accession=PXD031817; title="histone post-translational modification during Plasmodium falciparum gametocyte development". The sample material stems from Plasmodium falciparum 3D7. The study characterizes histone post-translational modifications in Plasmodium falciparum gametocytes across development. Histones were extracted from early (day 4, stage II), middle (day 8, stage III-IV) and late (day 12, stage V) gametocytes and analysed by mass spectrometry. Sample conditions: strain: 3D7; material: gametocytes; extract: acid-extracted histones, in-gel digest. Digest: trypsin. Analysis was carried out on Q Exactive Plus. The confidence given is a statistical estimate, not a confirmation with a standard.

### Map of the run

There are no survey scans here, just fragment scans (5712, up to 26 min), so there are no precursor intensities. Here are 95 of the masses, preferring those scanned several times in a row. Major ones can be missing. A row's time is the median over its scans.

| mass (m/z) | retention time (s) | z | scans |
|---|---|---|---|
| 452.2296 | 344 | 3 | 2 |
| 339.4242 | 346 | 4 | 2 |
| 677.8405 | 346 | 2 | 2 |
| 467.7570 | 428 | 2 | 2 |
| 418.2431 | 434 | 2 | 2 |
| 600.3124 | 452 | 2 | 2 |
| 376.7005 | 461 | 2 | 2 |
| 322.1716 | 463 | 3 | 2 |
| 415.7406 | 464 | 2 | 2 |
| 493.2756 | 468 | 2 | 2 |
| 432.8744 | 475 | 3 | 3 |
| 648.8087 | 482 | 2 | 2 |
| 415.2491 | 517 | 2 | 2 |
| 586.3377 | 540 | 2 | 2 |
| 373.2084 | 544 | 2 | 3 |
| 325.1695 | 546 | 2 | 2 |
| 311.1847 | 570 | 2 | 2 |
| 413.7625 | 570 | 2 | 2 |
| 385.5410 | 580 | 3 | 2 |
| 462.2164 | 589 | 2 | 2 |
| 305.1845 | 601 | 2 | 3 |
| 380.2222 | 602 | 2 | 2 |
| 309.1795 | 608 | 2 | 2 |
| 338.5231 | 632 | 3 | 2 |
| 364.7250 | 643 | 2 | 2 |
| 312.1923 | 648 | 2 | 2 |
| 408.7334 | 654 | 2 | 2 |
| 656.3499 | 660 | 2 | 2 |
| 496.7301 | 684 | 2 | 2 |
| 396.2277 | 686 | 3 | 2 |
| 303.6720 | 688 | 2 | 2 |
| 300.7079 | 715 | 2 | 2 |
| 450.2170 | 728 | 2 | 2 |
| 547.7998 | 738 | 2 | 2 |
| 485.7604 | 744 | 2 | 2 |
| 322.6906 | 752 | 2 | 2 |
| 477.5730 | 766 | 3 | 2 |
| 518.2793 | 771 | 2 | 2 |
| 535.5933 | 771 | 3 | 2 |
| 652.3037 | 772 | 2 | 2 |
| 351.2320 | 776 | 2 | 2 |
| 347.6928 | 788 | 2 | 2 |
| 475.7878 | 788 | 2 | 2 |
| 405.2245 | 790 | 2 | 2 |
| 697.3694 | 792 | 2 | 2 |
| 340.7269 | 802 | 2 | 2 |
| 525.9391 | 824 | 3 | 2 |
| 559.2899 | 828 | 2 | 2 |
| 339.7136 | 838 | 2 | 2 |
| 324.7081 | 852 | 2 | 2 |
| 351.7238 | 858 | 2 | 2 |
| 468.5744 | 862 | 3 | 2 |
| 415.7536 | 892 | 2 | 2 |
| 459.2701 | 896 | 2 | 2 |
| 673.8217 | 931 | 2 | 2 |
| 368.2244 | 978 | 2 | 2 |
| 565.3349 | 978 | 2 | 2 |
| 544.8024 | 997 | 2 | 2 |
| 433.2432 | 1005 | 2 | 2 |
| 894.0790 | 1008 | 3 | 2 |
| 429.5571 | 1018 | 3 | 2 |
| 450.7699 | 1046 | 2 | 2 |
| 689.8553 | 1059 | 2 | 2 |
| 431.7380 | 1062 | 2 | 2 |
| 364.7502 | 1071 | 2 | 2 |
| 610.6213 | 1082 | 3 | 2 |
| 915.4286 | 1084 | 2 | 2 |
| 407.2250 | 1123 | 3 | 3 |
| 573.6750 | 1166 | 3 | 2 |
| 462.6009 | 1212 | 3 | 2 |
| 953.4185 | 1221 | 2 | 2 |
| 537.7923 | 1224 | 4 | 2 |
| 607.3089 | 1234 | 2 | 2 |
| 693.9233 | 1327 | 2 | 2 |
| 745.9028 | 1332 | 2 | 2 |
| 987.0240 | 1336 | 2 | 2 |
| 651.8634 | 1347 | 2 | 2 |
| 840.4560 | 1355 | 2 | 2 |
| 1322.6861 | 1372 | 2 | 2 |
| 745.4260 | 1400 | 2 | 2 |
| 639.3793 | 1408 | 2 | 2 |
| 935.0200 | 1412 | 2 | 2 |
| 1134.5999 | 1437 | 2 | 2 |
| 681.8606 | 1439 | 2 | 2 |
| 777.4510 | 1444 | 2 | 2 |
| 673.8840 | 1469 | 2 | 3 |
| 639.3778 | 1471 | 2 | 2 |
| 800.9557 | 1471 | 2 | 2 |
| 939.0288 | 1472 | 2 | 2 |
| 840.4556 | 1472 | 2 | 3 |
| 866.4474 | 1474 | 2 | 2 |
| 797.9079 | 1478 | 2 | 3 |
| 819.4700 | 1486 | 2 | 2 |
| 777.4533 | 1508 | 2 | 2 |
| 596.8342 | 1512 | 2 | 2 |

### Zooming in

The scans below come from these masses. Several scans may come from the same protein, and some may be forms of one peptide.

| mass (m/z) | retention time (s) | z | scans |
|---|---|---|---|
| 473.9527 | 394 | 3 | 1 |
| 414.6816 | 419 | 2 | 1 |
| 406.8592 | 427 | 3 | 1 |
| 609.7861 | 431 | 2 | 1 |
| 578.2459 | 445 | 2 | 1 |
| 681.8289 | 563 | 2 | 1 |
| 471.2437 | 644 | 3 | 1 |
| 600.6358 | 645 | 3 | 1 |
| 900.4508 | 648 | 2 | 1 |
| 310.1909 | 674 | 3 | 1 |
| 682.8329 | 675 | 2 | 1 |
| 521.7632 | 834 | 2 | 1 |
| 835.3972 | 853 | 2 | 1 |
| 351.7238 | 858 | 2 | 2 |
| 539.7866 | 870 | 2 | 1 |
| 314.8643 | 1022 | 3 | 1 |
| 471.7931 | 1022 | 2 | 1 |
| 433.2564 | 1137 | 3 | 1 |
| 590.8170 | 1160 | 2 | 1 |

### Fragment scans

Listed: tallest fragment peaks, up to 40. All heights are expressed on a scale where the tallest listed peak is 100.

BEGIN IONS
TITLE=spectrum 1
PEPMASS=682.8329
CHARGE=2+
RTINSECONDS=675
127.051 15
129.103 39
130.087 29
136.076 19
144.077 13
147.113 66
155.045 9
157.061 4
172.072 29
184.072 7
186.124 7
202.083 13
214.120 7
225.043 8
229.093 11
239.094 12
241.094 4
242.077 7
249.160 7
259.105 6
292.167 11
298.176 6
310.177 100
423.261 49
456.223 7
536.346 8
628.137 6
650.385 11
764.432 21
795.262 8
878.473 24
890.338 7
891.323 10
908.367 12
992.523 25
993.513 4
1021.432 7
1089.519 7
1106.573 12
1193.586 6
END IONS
Peak annotations: y1 147.113, y2 310.177, y3 423.261, y4 536.346, y5 650.385, y6 764.432, y7 878.473, y8 992.523, y10 1193.586, b2 172.072, b3 259.105, y1-H2O 129.103, y1-NH3 130.087, y2-H2O 292.167, b2-NH3 155.045, b3-H2O 241.094, b3-NH3 242.077, a2 144.077, internal-NS-H2O 184.072, internal-NS 202.083, internal-NN 229.093, internal-NNNI 456.223, imm Y 136.076
Best hit: GNSNNNNNIIYK
Assignment confidence: confident
Source protein: LCCL domain-containing protein (PF3D7_0109100, Q8I252)

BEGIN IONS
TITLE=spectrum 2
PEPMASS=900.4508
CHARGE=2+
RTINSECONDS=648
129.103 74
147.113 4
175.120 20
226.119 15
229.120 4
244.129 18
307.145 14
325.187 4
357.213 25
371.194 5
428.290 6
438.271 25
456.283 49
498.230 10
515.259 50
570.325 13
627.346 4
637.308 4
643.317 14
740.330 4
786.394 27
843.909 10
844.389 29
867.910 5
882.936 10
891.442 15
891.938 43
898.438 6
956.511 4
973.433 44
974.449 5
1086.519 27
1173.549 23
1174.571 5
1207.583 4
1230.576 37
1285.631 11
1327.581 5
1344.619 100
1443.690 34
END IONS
Peak annotations: y1 175.120, y4 515.259, y5 643.317, y7 844.389, y8 973.433, y9 1086.519, y10 1173.549, y11 1230.576, y12 1344.619, y13 1443.690, y14^2 786.394, y15^2 843.909, b2 229.120, b3 357.213, b4 456.283, b5 570.325, b6 627.346, b9 956.511, b12 1285.631, y4-NH3 498.230, y6-NH3 740.330, y12-NH3 1327.581, b4-H2O 438.271, a4 428.290, p-H2O^2 891.442, p-NH3^2 891.938, internal-QP 226.119, internal-DK 244.129
Best hit: IDKVNGSIESNQPNER
Assignment confidence: confident
Source protein: 26S proteasome regulatory subunit RPN7, putative (PF3D7_1129200, Q8II71)

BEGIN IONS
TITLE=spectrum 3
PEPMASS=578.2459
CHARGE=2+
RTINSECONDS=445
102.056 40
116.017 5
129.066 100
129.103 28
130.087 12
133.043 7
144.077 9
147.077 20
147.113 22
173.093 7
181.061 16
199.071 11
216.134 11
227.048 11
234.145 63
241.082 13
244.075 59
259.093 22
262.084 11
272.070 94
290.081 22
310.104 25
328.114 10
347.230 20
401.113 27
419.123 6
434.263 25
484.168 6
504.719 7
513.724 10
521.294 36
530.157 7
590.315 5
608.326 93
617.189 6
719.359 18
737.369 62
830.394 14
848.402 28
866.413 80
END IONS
Peak annotations: y1 147.113, y2 234.145, y3 347.230, y4 434.263, y5 521.294, y6 608.326, y7 737.369, y8 866.413, y9^2 513.724, b2 290.081, b3 419.123, y1-H2O 129.103, y1-NH3 130.087, y2-H2O 216.134, y6-H2O 590.315, y7-H2O 719.359, y8-H2O 848.402, y9-H2O^2 504.719, b2-H2O 272.070, b3-H2O 401.113, b4-H2O 530.157, b5-H2O 617.189, a1 102.056, a2 262.084, internal-EE-H2O 241.082, internal-EE 259.093, imm C(cam) 133.043
Best hit: EC(+57.02)EESSSLSK
Assignment confidence: confident
Source protein: LCCL domain-containing protein (PF3D7_0109100, Q8I252)

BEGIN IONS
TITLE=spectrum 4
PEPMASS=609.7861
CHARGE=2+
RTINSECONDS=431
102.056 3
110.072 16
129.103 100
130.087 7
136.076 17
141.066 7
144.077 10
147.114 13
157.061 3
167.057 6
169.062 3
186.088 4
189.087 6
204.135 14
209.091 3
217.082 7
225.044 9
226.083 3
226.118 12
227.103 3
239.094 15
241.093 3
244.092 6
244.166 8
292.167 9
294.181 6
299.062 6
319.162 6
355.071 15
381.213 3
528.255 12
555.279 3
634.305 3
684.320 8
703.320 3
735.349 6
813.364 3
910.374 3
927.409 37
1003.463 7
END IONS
Peak annotations: y1 147.114, y2 294.181, y3 381.213, y5 555.279, y6 684.320, y7 813.364, y8 927.409, y9^2 528.255, b2 292.167, y1-H2O 129.103, y1-NH3 130.087, y8-NH3 910.374, imm E 102.056, imm Y 136.076
Best hit: YKNEESSSFK
Assignment confidence: confident
Source protein: LCCL domain-containing protein (PF3D7_0109100, Q8I252)

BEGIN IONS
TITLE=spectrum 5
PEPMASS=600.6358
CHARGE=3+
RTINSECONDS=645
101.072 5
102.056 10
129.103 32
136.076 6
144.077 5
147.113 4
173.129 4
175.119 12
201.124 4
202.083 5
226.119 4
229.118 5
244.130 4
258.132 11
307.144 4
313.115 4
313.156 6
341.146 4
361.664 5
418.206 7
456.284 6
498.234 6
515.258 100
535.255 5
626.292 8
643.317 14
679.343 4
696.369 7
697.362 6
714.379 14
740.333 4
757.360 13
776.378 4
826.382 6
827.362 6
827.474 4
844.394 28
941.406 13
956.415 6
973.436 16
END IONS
The same neutral mass as scan 2, in a different charge state and at about the same time. Shared peaks include that scan's b2, b4, y1, y4, y5, y7 and y8.
Peak annotations: y1 175.119, y3 418.206, y4 515.258, y4^2 258.132, y5 643.317, y6 757.360, y7 844.394, y8 973.436, b2 229.118, b4 456.284, b7 714.379, y4-NH3 498.234, y5-NH3 626.292, y5-H2O^2 313.156, y6-NH3 740.333, y7-H2O 826.382, y7-NH3 827.362, y8-NH3 956.415, y9-NH3^2 535.255, b7-H2O 696.369, a2 201.124, internal-SN 202.083, internal-QP 226.119, internal-DK 244.130, internal-PNE 341.146, imm Q 101.072, imm E 102.056
Best hit: IDKVNGSIESNQPNER
Assignment confidence: confident
Source protein: 26S proteasome regulatory subunit RPN7, putative (PF3D7_1129200, Q8II71)

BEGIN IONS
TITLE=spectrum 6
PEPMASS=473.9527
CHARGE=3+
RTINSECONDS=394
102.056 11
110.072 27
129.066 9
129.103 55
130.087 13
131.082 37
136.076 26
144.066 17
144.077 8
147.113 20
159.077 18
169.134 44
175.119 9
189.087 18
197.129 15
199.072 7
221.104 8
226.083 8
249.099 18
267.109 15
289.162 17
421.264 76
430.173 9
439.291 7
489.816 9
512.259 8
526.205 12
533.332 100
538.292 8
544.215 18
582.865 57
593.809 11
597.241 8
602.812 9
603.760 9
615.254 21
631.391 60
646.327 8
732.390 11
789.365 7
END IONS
Peak annotations: no ion series assigned
Best hit: no reliable match

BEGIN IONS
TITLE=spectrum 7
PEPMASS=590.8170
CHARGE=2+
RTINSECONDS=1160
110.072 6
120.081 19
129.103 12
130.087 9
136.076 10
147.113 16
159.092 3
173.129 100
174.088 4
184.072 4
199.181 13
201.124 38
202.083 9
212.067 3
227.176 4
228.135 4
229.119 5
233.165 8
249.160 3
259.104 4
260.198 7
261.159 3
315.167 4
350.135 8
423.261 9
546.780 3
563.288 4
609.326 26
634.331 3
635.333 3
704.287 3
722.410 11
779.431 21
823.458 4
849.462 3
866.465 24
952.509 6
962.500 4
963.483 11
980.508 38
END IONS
Peak annotations: y1 147.113, y2 260.198, y3 423.261, y5 609.326, y6 722.410, y7 779.431, y8 866.465, y9 980.508, b2 201.124, b3 315.167, y1-H2O 129.103, y1-NH3 130.087, y9-H2O 962.500, y9-NH3 963.483, a2 173.129, internal-NS-CO 174.088, internal-NS-H2O 184.072, internal-NS 202.083, internal-LN 228.135, internal-NSG 259.104, internal-GEY 350.135, imm Y 136.076
Best hit: SLNSGIGEYIK
Assignment confidence: confident
Source protein: LCCL domain-containing protein (PF3D7_0109100, Q8I252)

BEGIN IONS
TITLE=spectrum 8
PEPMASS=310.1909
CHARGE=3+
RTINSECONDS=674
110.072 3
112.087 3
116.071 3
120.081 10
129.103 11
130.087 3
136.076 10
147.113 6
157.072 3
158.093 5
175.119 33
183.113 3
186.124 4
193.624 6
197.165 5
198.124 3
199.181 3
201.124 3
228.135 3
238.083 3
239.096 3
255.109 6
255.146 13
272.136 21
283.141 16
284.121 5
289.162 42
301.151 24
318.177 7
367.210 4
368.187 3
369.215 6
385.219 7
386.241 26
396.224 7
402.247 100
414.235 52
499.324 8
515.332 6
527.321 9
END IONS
Peak annotations: y1 175.119, y2 289.162, y3 402.247, y4 515.332, b2 186.124, b3 301.151, b4 414.235, b5 527.321, y1-NH3 158.093, y2-NH3 272.136, y3-NH3 385.219, b3-H2O 283.141, b3-NH3 284.121, b4-H2O 396.224, b7-NH3^2 369.215, a4 386.241, a5 499.324, internal-LN 228.135, imm R-NH3 112.087
Best hit: KGDILLNR
Assignment confidence: confident
Source protein: 26S proteasome regulatory subunit RPN7, putative (PF3D7_1129200, Q8II71)

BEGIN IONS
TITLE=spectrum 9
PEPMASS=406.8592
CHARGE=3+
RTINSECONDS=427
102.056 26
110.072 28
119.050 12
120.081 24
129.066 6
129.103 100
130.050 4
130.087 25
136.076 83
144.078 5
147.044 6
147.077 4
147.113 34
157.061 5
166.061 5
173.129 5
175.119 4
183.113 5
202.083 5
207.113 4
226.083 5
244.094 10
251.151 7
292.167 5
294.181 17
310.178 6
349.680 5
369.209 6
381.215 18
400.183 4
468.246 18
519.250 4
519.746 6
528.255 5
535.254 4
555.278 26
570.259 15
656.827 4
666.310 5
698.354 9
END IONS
Same neutral mass as scan 4, in a different charge state and at about the same time. Shared peaks include scan 4's b2, y1, y2, y3, y5 and y9^2.
Peak annotations: y1 147.113, y2 294.181, y3 381.215, y4 468.246, y5 555.278, y9^2 528.255, b2 292.167, b4 535.254, y1-H2O 129.103, y1-NH3 130.087, y6-H2O 666.310, y9-H2O^2 519.250, y9-NH3^2 519.746, internal-NE-H2O 226.083, internal-NE 244.094, imm E 102.056, imm F 120.081, imm Y 136.076
Best hit: YKNEESSSFK
Assignment confidence: confident
Source protein: LCCL domain-containing protein (PF3D7_0109100, Q8I252)

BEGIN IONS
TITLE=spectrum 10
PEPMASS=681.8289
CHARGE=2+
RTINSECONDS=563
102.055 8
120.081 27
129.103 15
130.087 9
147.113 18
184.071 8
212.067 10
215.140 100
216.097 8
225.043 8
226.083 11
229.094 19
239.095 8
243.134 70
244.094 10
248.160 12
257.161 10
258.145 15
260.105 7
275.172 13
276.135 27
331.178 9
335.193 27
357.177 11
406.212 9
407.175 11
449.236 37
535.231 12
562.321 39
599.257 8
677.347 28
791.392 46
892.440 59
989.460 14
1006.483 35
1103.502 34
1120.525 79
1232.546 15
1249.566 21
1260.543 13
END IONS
Peak annotations: y1 147.113, y2 248.160, y3 335.193, y4 449.236, y5 562.321, y6 677.347, y7 791.392, y8 892.440, y9 1006.483, y10 1120.525, y11 1249.566, b2 243.134, b3 357.177, y1-H2O 129.103, y1-NH3 130.087, y9-NH3 989.460, y10-NH3 1103.502, y11-NH3 1232.546, a2 215.140, internal-NT 216.097, internal-EN-H2O 226.083, internal-NN 229.094, internal-EN 244.094, imm E 102.055
Best hit: IENNTNDLNSTK
Assignment confidence: confident
Source protein: LCCL domain-containing protein (PF3D7_0109100, Q8I252)

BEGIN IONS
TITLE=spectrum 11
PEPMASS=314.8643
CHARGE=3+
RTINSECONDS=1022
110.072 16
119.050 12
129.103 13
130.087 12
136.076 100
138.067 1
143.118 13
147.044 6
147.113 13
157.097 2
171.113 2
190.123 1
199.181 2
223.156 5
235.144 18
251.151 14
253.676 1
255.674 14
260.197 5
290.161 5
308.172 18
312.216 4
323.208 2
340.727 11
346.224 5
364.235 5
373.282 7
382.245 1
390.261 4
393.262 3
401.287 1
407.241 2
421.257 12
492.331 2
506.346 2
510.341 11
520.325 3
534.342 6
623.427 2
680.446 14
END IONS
Peak annotations: y1 147.113, y2 260.197, y3 373.282, y4 510.341, y4^2 255.674, y5 623.427, y5^2 312.216, y6 680.446, y6^2 340.727, y7^2 390.261, y1-H2O 129.103, y1-NH3 130.087, y4-H2O 492.331, a2 235.144, internal-GL-CO 143.118, internal-VG 157.097, internal-GL 171.113, internal-LH-CO 223.156, internal-LH 251.151, internal-GLH 308.172, internal-LHL 364.235, internal-VGLH 407.241, internal-GLHL 421.257, imm H 110.072, imm Y 136.076
Best hit: YVGLHLLK
Assignment confidence: confident
Source protein: LCCL domain-containing protein (PF3D7_0109100, Q8I252)

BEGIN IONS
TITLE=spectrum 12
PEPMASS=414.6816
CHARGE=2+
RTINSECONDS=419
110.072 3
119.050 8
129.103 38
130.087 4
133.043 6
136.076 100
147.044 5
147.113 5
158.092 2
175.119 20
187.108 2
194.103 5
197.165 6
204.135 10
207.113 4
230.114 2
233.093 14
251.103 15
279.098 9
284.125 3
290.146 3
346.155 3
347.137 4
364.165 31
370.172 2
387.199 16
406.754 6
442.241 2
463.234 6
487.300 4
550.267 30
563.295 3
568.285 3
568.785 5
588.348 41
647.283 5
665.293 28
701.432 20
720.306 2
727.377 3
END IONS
Peak annotations: y1 147.113, y2 204.135, y3 364.165, y4 463.234, y5 550.267, y6 665.293, b2 279.098, y1-H2O 129.103, y1-NH3 130.087, y2-NH3 187.108, y3-H2O 346.155, y3-NH3 347.137, y6-H2O 647.283, a2 251.103, imm C(cam) 133.043, imm Y 136.076
Best hit: YDSVC(+57.02)GK
Assignment confidence: confident
Source protein: LCCL domain-containing protein (PF3D7_0109100, Q8I252)

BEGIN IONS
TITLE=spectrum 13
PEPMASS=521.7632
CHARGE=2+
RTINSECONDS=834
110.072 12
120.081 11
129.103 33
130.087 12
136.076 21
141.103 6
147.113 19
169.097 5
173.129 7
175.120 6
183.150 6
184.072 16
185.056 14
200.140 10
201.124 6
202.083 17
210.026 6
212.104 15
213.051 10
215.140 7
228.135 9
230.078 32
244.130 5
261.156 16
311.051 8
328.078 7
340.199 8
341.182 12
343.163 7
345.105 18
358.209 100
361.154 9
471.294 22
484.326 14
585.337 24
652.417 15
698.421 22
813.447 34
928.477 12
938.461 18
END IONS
Peak annotations: y1 147.113, y2 261.156, y3 358.209, y4 471.294, y5 585.337, y6 698.421, y7 813.447, y8 928.477, b2 230.078, b3 345.105, y1-H2O 129.103, y1-NH3 130.087, y2-NH3 244.130, y3-H2O 340.199, y3-NH3 341.182, b2-NH3 213.051, b3-NH3 328.078, a2 202.083, internal-LN-CO 200.140, internal-PN 212.104, internal-LN 228.135, internal-DLN 343.163
Best hit: NDDLNLPNK
Assignment confidence: confident
Source protein: LCCL domain-containing protein (PF3D7_0109100, Q8I252)

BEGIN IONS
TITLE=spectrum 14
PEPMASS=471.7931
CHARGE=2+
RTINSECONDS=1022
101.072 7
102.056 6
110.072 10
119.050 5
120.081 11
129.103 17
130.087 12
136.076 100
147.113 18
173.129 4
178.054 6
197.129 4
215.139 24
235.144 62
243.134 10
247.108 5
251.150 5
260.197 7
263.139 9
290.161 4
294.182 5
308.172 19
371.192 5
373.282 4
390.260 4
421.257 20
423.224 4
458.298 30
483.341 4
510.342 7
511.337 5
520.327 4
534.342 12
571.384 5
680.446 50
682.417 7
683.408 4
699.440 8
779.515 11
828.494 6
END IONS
Same neutral mass as scan 11, in a different charge state and at about the same time. The peaks in common include scan 11's y1, y2, y3, y4, y6 and y7^2.
Peak annotations: y1 147.113, y2 260.197, y3 373.282, y4 510.342, y6 680.446, y7 779.515, y7^2 390.260, b2 263.139, y1-H2O 129.103, y1-NH3 130.087, a2 235.144, internal-LH 251.150, internal-GLH 308.172, internal-GLHL 421.257, imm H 110.072, imm Y 136.076
Best hit: YVGLHLLK
Assignment confidence: confident
Source protein: LCCL domain-containing protein (PF3D7_0109100, Q8I252)

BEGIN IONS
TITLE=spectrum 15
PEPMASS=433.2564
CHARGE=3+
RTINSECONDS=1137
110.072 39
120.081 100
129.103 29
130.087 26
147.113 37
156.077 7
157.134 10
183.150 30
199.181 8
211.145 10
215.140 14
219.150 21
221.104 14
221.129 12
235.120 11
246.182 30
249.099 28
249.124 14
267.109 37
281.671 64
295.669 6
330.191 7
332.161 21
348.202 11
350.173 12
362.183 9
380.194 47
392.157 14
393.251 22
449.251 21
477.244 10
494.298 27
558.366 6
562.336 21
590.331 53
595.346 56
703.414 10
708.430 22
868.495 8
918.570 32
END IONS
Peak annotations: y1 147.113, y2 246.182, y3 393.251, y4 494.298, y5 595.346, y6 708.430, y8 918.570, b3 380.194, b4 477.244, b5 590.331, b5^2 295.669, b6 703.414, y1-H2O 129.103, y1-NH3 130.087, b3-H2O 362.183, a2 215.140, a4 449.251, a5 562.336, internal-PI-CO 183.150, internal-PI 211.145, internal-TF-CO 221.129, internal-HP 235.120, internal-EH-H2O 249.099, internal-TF 249.124, internal-EH 267.109, internal-TTF-H2O 332.161, internal-HPI 348.202, internal-TTF 350.173, imm H 110.072, imm F 120.081
Best hit: LEHPIITTFVK
Assignment confidence: confident
Source protein: LCCL domain-containing protein (PF3D7_0109100, Q8I252)

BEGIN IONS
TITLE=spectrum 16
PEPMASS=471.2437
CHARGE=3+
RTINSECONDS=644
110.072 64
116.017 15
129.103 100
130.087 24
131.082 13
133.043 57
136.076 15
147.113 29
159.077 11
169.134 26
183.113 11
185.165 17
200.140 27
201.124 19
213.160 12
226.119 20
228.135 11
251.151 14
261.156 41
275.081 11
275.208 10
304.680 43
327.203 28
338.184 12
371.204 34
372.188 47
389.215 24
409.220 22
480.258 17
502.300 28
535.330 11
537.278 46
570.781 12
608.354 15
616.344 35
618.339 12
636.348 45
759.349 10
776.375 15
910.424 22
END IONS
Peak annotations: y1 147.113, y2 261.156, y2^2 131.082, y3 389.215, y4 502.300, y5 616.344, y6 776.375, y10^2 570.781, b2 159.077, b4 409.220, b5 480.258, b6 537.278, b7 636.348, b9 910.424, y1-H2O 129.103, y1-NH3 130.087, y3-H2O 371.204, y3-NH3 372.188, y6-NH3 759.349, b7-H2O 618.339, a7 608.354, internal-SI-H2O 183.113, internal-NI-CO 200.140, internal-SI 201.124, internal-NI 228.135, internal-IH 251.151, internal-C(+57.02)N 275.081, internal-SIH 338.184, imm H 110.072, imm C(cam) 133.043
Best hit: ASIHAGVC(+57.02)NIQNK
Assignment confidence: confident
Source protein: LCCL domain-containing protein (PF3D7_0109100, Q8I252)

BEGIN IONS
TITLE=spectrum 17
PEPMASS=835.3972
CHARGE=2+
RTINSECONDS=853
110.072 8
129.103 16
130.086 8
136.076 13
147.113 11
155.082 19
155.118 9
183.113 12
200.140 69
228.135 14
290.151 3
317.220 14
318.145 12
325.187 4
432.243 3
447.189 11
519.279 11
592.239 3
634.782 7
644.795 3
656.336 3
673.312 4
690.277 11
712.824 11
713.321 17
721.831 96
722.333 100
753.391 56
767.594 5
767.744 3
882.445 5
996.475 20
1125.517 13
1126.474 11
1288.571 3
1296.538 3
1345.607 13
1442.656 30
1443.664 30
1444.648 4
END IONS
Peak annotations: y1 147.113, y3 317.220, y4 432.243, y5 519.279, y6 656.336, y7 753.391, y9 996.475, y10 1125.517, y11 1288.571, y11^2 644.795, y12 1345.607, y12^2 673.312, y13 1442.656, y13^2 721.831, b2 228.135, b3 325.187, y1-H2O 129.103, y1-NH3 130.086, y13-H2O^2 712.824, y13-NH3^2 713.321, a2 200.140, internal-PG 155.082, internal-PGY 318.145, internal-PGYE 447.189, internal-PGYENE 690.277, imm H 110.072, imm Y 136.076, y13^2 isotope 722.333, y13 isotope 1443.664
Best hit: NLPGYENEPHSDGLK
Assignment confidence: confident
Source protein: LCCL domain-containing protein (PF3D7_0109100, Q8I252)

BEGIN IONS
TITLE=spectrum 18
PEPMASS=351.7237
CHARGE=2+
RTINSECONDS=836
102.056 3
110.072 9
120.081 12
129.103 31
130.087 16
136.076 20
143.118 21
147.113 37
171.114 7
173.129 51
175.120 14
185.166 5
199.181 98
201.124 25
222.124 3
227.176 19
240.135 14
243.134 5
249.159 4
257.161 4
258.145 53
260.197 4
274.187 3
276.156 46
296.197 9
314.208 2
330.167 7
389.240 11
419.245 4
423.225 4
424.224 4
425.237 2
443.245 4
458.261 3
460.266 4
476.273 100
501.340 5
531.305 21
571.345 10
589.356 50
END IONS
Peak annotations: no ion series assigned
Best hit: none found

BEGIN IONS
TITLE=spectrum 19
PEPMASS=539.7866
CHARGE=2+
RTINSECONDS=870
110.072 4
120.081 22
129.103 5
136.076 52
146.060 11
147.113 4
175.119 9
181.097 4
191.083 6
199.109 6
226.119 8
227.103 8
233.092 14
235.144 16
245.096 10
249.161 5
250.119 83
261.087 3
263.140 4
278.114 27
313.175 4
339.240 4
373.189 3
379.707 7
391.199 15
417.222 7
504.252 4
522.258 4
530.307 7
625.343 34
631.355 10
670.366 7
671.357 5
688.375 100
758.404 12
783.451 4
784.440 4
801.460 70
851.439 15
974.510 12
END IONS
Peak annotations: y1 175.119, y3 417.222, y4 530.307, y5 631.355, y6 688.375, y7 801.460, b2 278.114, b3 391.199, y6-H2O 670.366, y7-H2O 783.451, y7-NH3 784.440, b2-NH3 261.087, b3-H2O 373.189, a2 250.119, imm Y 136.076
Best hit: NYIGTLQNR
Assignment confidence: confident
Source protein: LCCL domain-containing protein (PF3D7_0109100, Q8I252)

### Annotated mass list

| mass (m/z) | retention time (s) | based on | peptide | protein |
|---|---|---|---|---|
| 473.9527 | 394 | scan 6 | not assigned | - |
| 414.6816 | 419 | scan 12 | YDSVC(+57.02)GK | LCCL domain-containing protein (Q8I252) |
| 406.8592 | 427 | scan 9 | YKNEESSSFK | LCCL domain-containing protein (Q8I252) |
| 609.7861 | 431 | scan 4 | YKNEESSSFK | LCCL domain-containing protein (Q8I252) |
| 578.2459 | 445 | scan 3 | EC(+57.02)EESSSLSK | LCCL domain-containing protein (Q8I252) |
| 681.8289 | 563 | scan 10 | IENNTNDLNSTK | LCCL domain-containing protein (Q8I252) |
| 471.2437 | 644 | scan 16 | ASIHAGVC(+57.02)NIQNK | LCCL domain-containing protein (Q8I252) |
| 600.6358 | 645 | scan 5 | IDKVNGSIESNQPNER | 26S proteasome regulatory subunit RPN7, putative (Q8II71) |
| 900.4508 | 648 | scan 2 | IDKVNGSIESNQPNER | 26S proteasome regulatory subunit RPN7, putative (Q8II71) |
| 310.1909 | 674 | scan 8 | KGDILLNR | 26S proteasome regulatory subunit RPN7, putative (Q8II71) |
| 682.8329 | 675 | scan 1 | GNSNNNNNIIYK | LCCL domain-containing protein (Q8I252) |
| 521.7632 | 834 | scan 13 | NDDLNLPNK | LCCL domain-containing protein (Q8I252) |
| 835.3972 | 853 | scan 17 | NLPGYENEPHSDGLK | LCCL domain-containing protein (Q8I252) |
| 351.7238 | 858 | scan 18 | not assigned | - |
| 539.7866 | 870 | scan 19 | NYIGTLQNR | LCCL domain-containing protein (Q8I252) |
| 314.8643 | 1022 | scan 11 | YVGLHLLK | LCCL domain-containing protein (Q8I252) |
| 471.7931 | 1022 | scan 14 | YVGLHLLK | LCCL domain-containing protein (Q8I252) |
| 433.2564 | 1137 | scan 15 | LEHPIITTFVK | LCCL domain-containing protein (Q8I252) |
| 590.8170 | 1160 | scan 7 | SLNSGIGEYIK | LCCL domain-containing protein (Q8I252) |

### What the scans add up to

- Scans 1, 3, 4, 7, 9, 10, 11, 12, 13, 14, 15, 16, 17 and 19: 12 peptides of LCCL domain-containing protein (PF3D7_0109100, Q8I252). These scans cover residues 138-144, 170-181, 207-221, 385-394, 458-465, 520-531, 589-598, 620-630, 683-693, 788-800, 815-823 and 865-873 of its 1029 residues.
- Scans 2, 5 and 8: 2 peptides of 26S proteasome regulatory subunit RPN7, putative (PF3D7_1129200, Q8II71). These scans cover residues 351-366 and 376-383 of its 393 residues.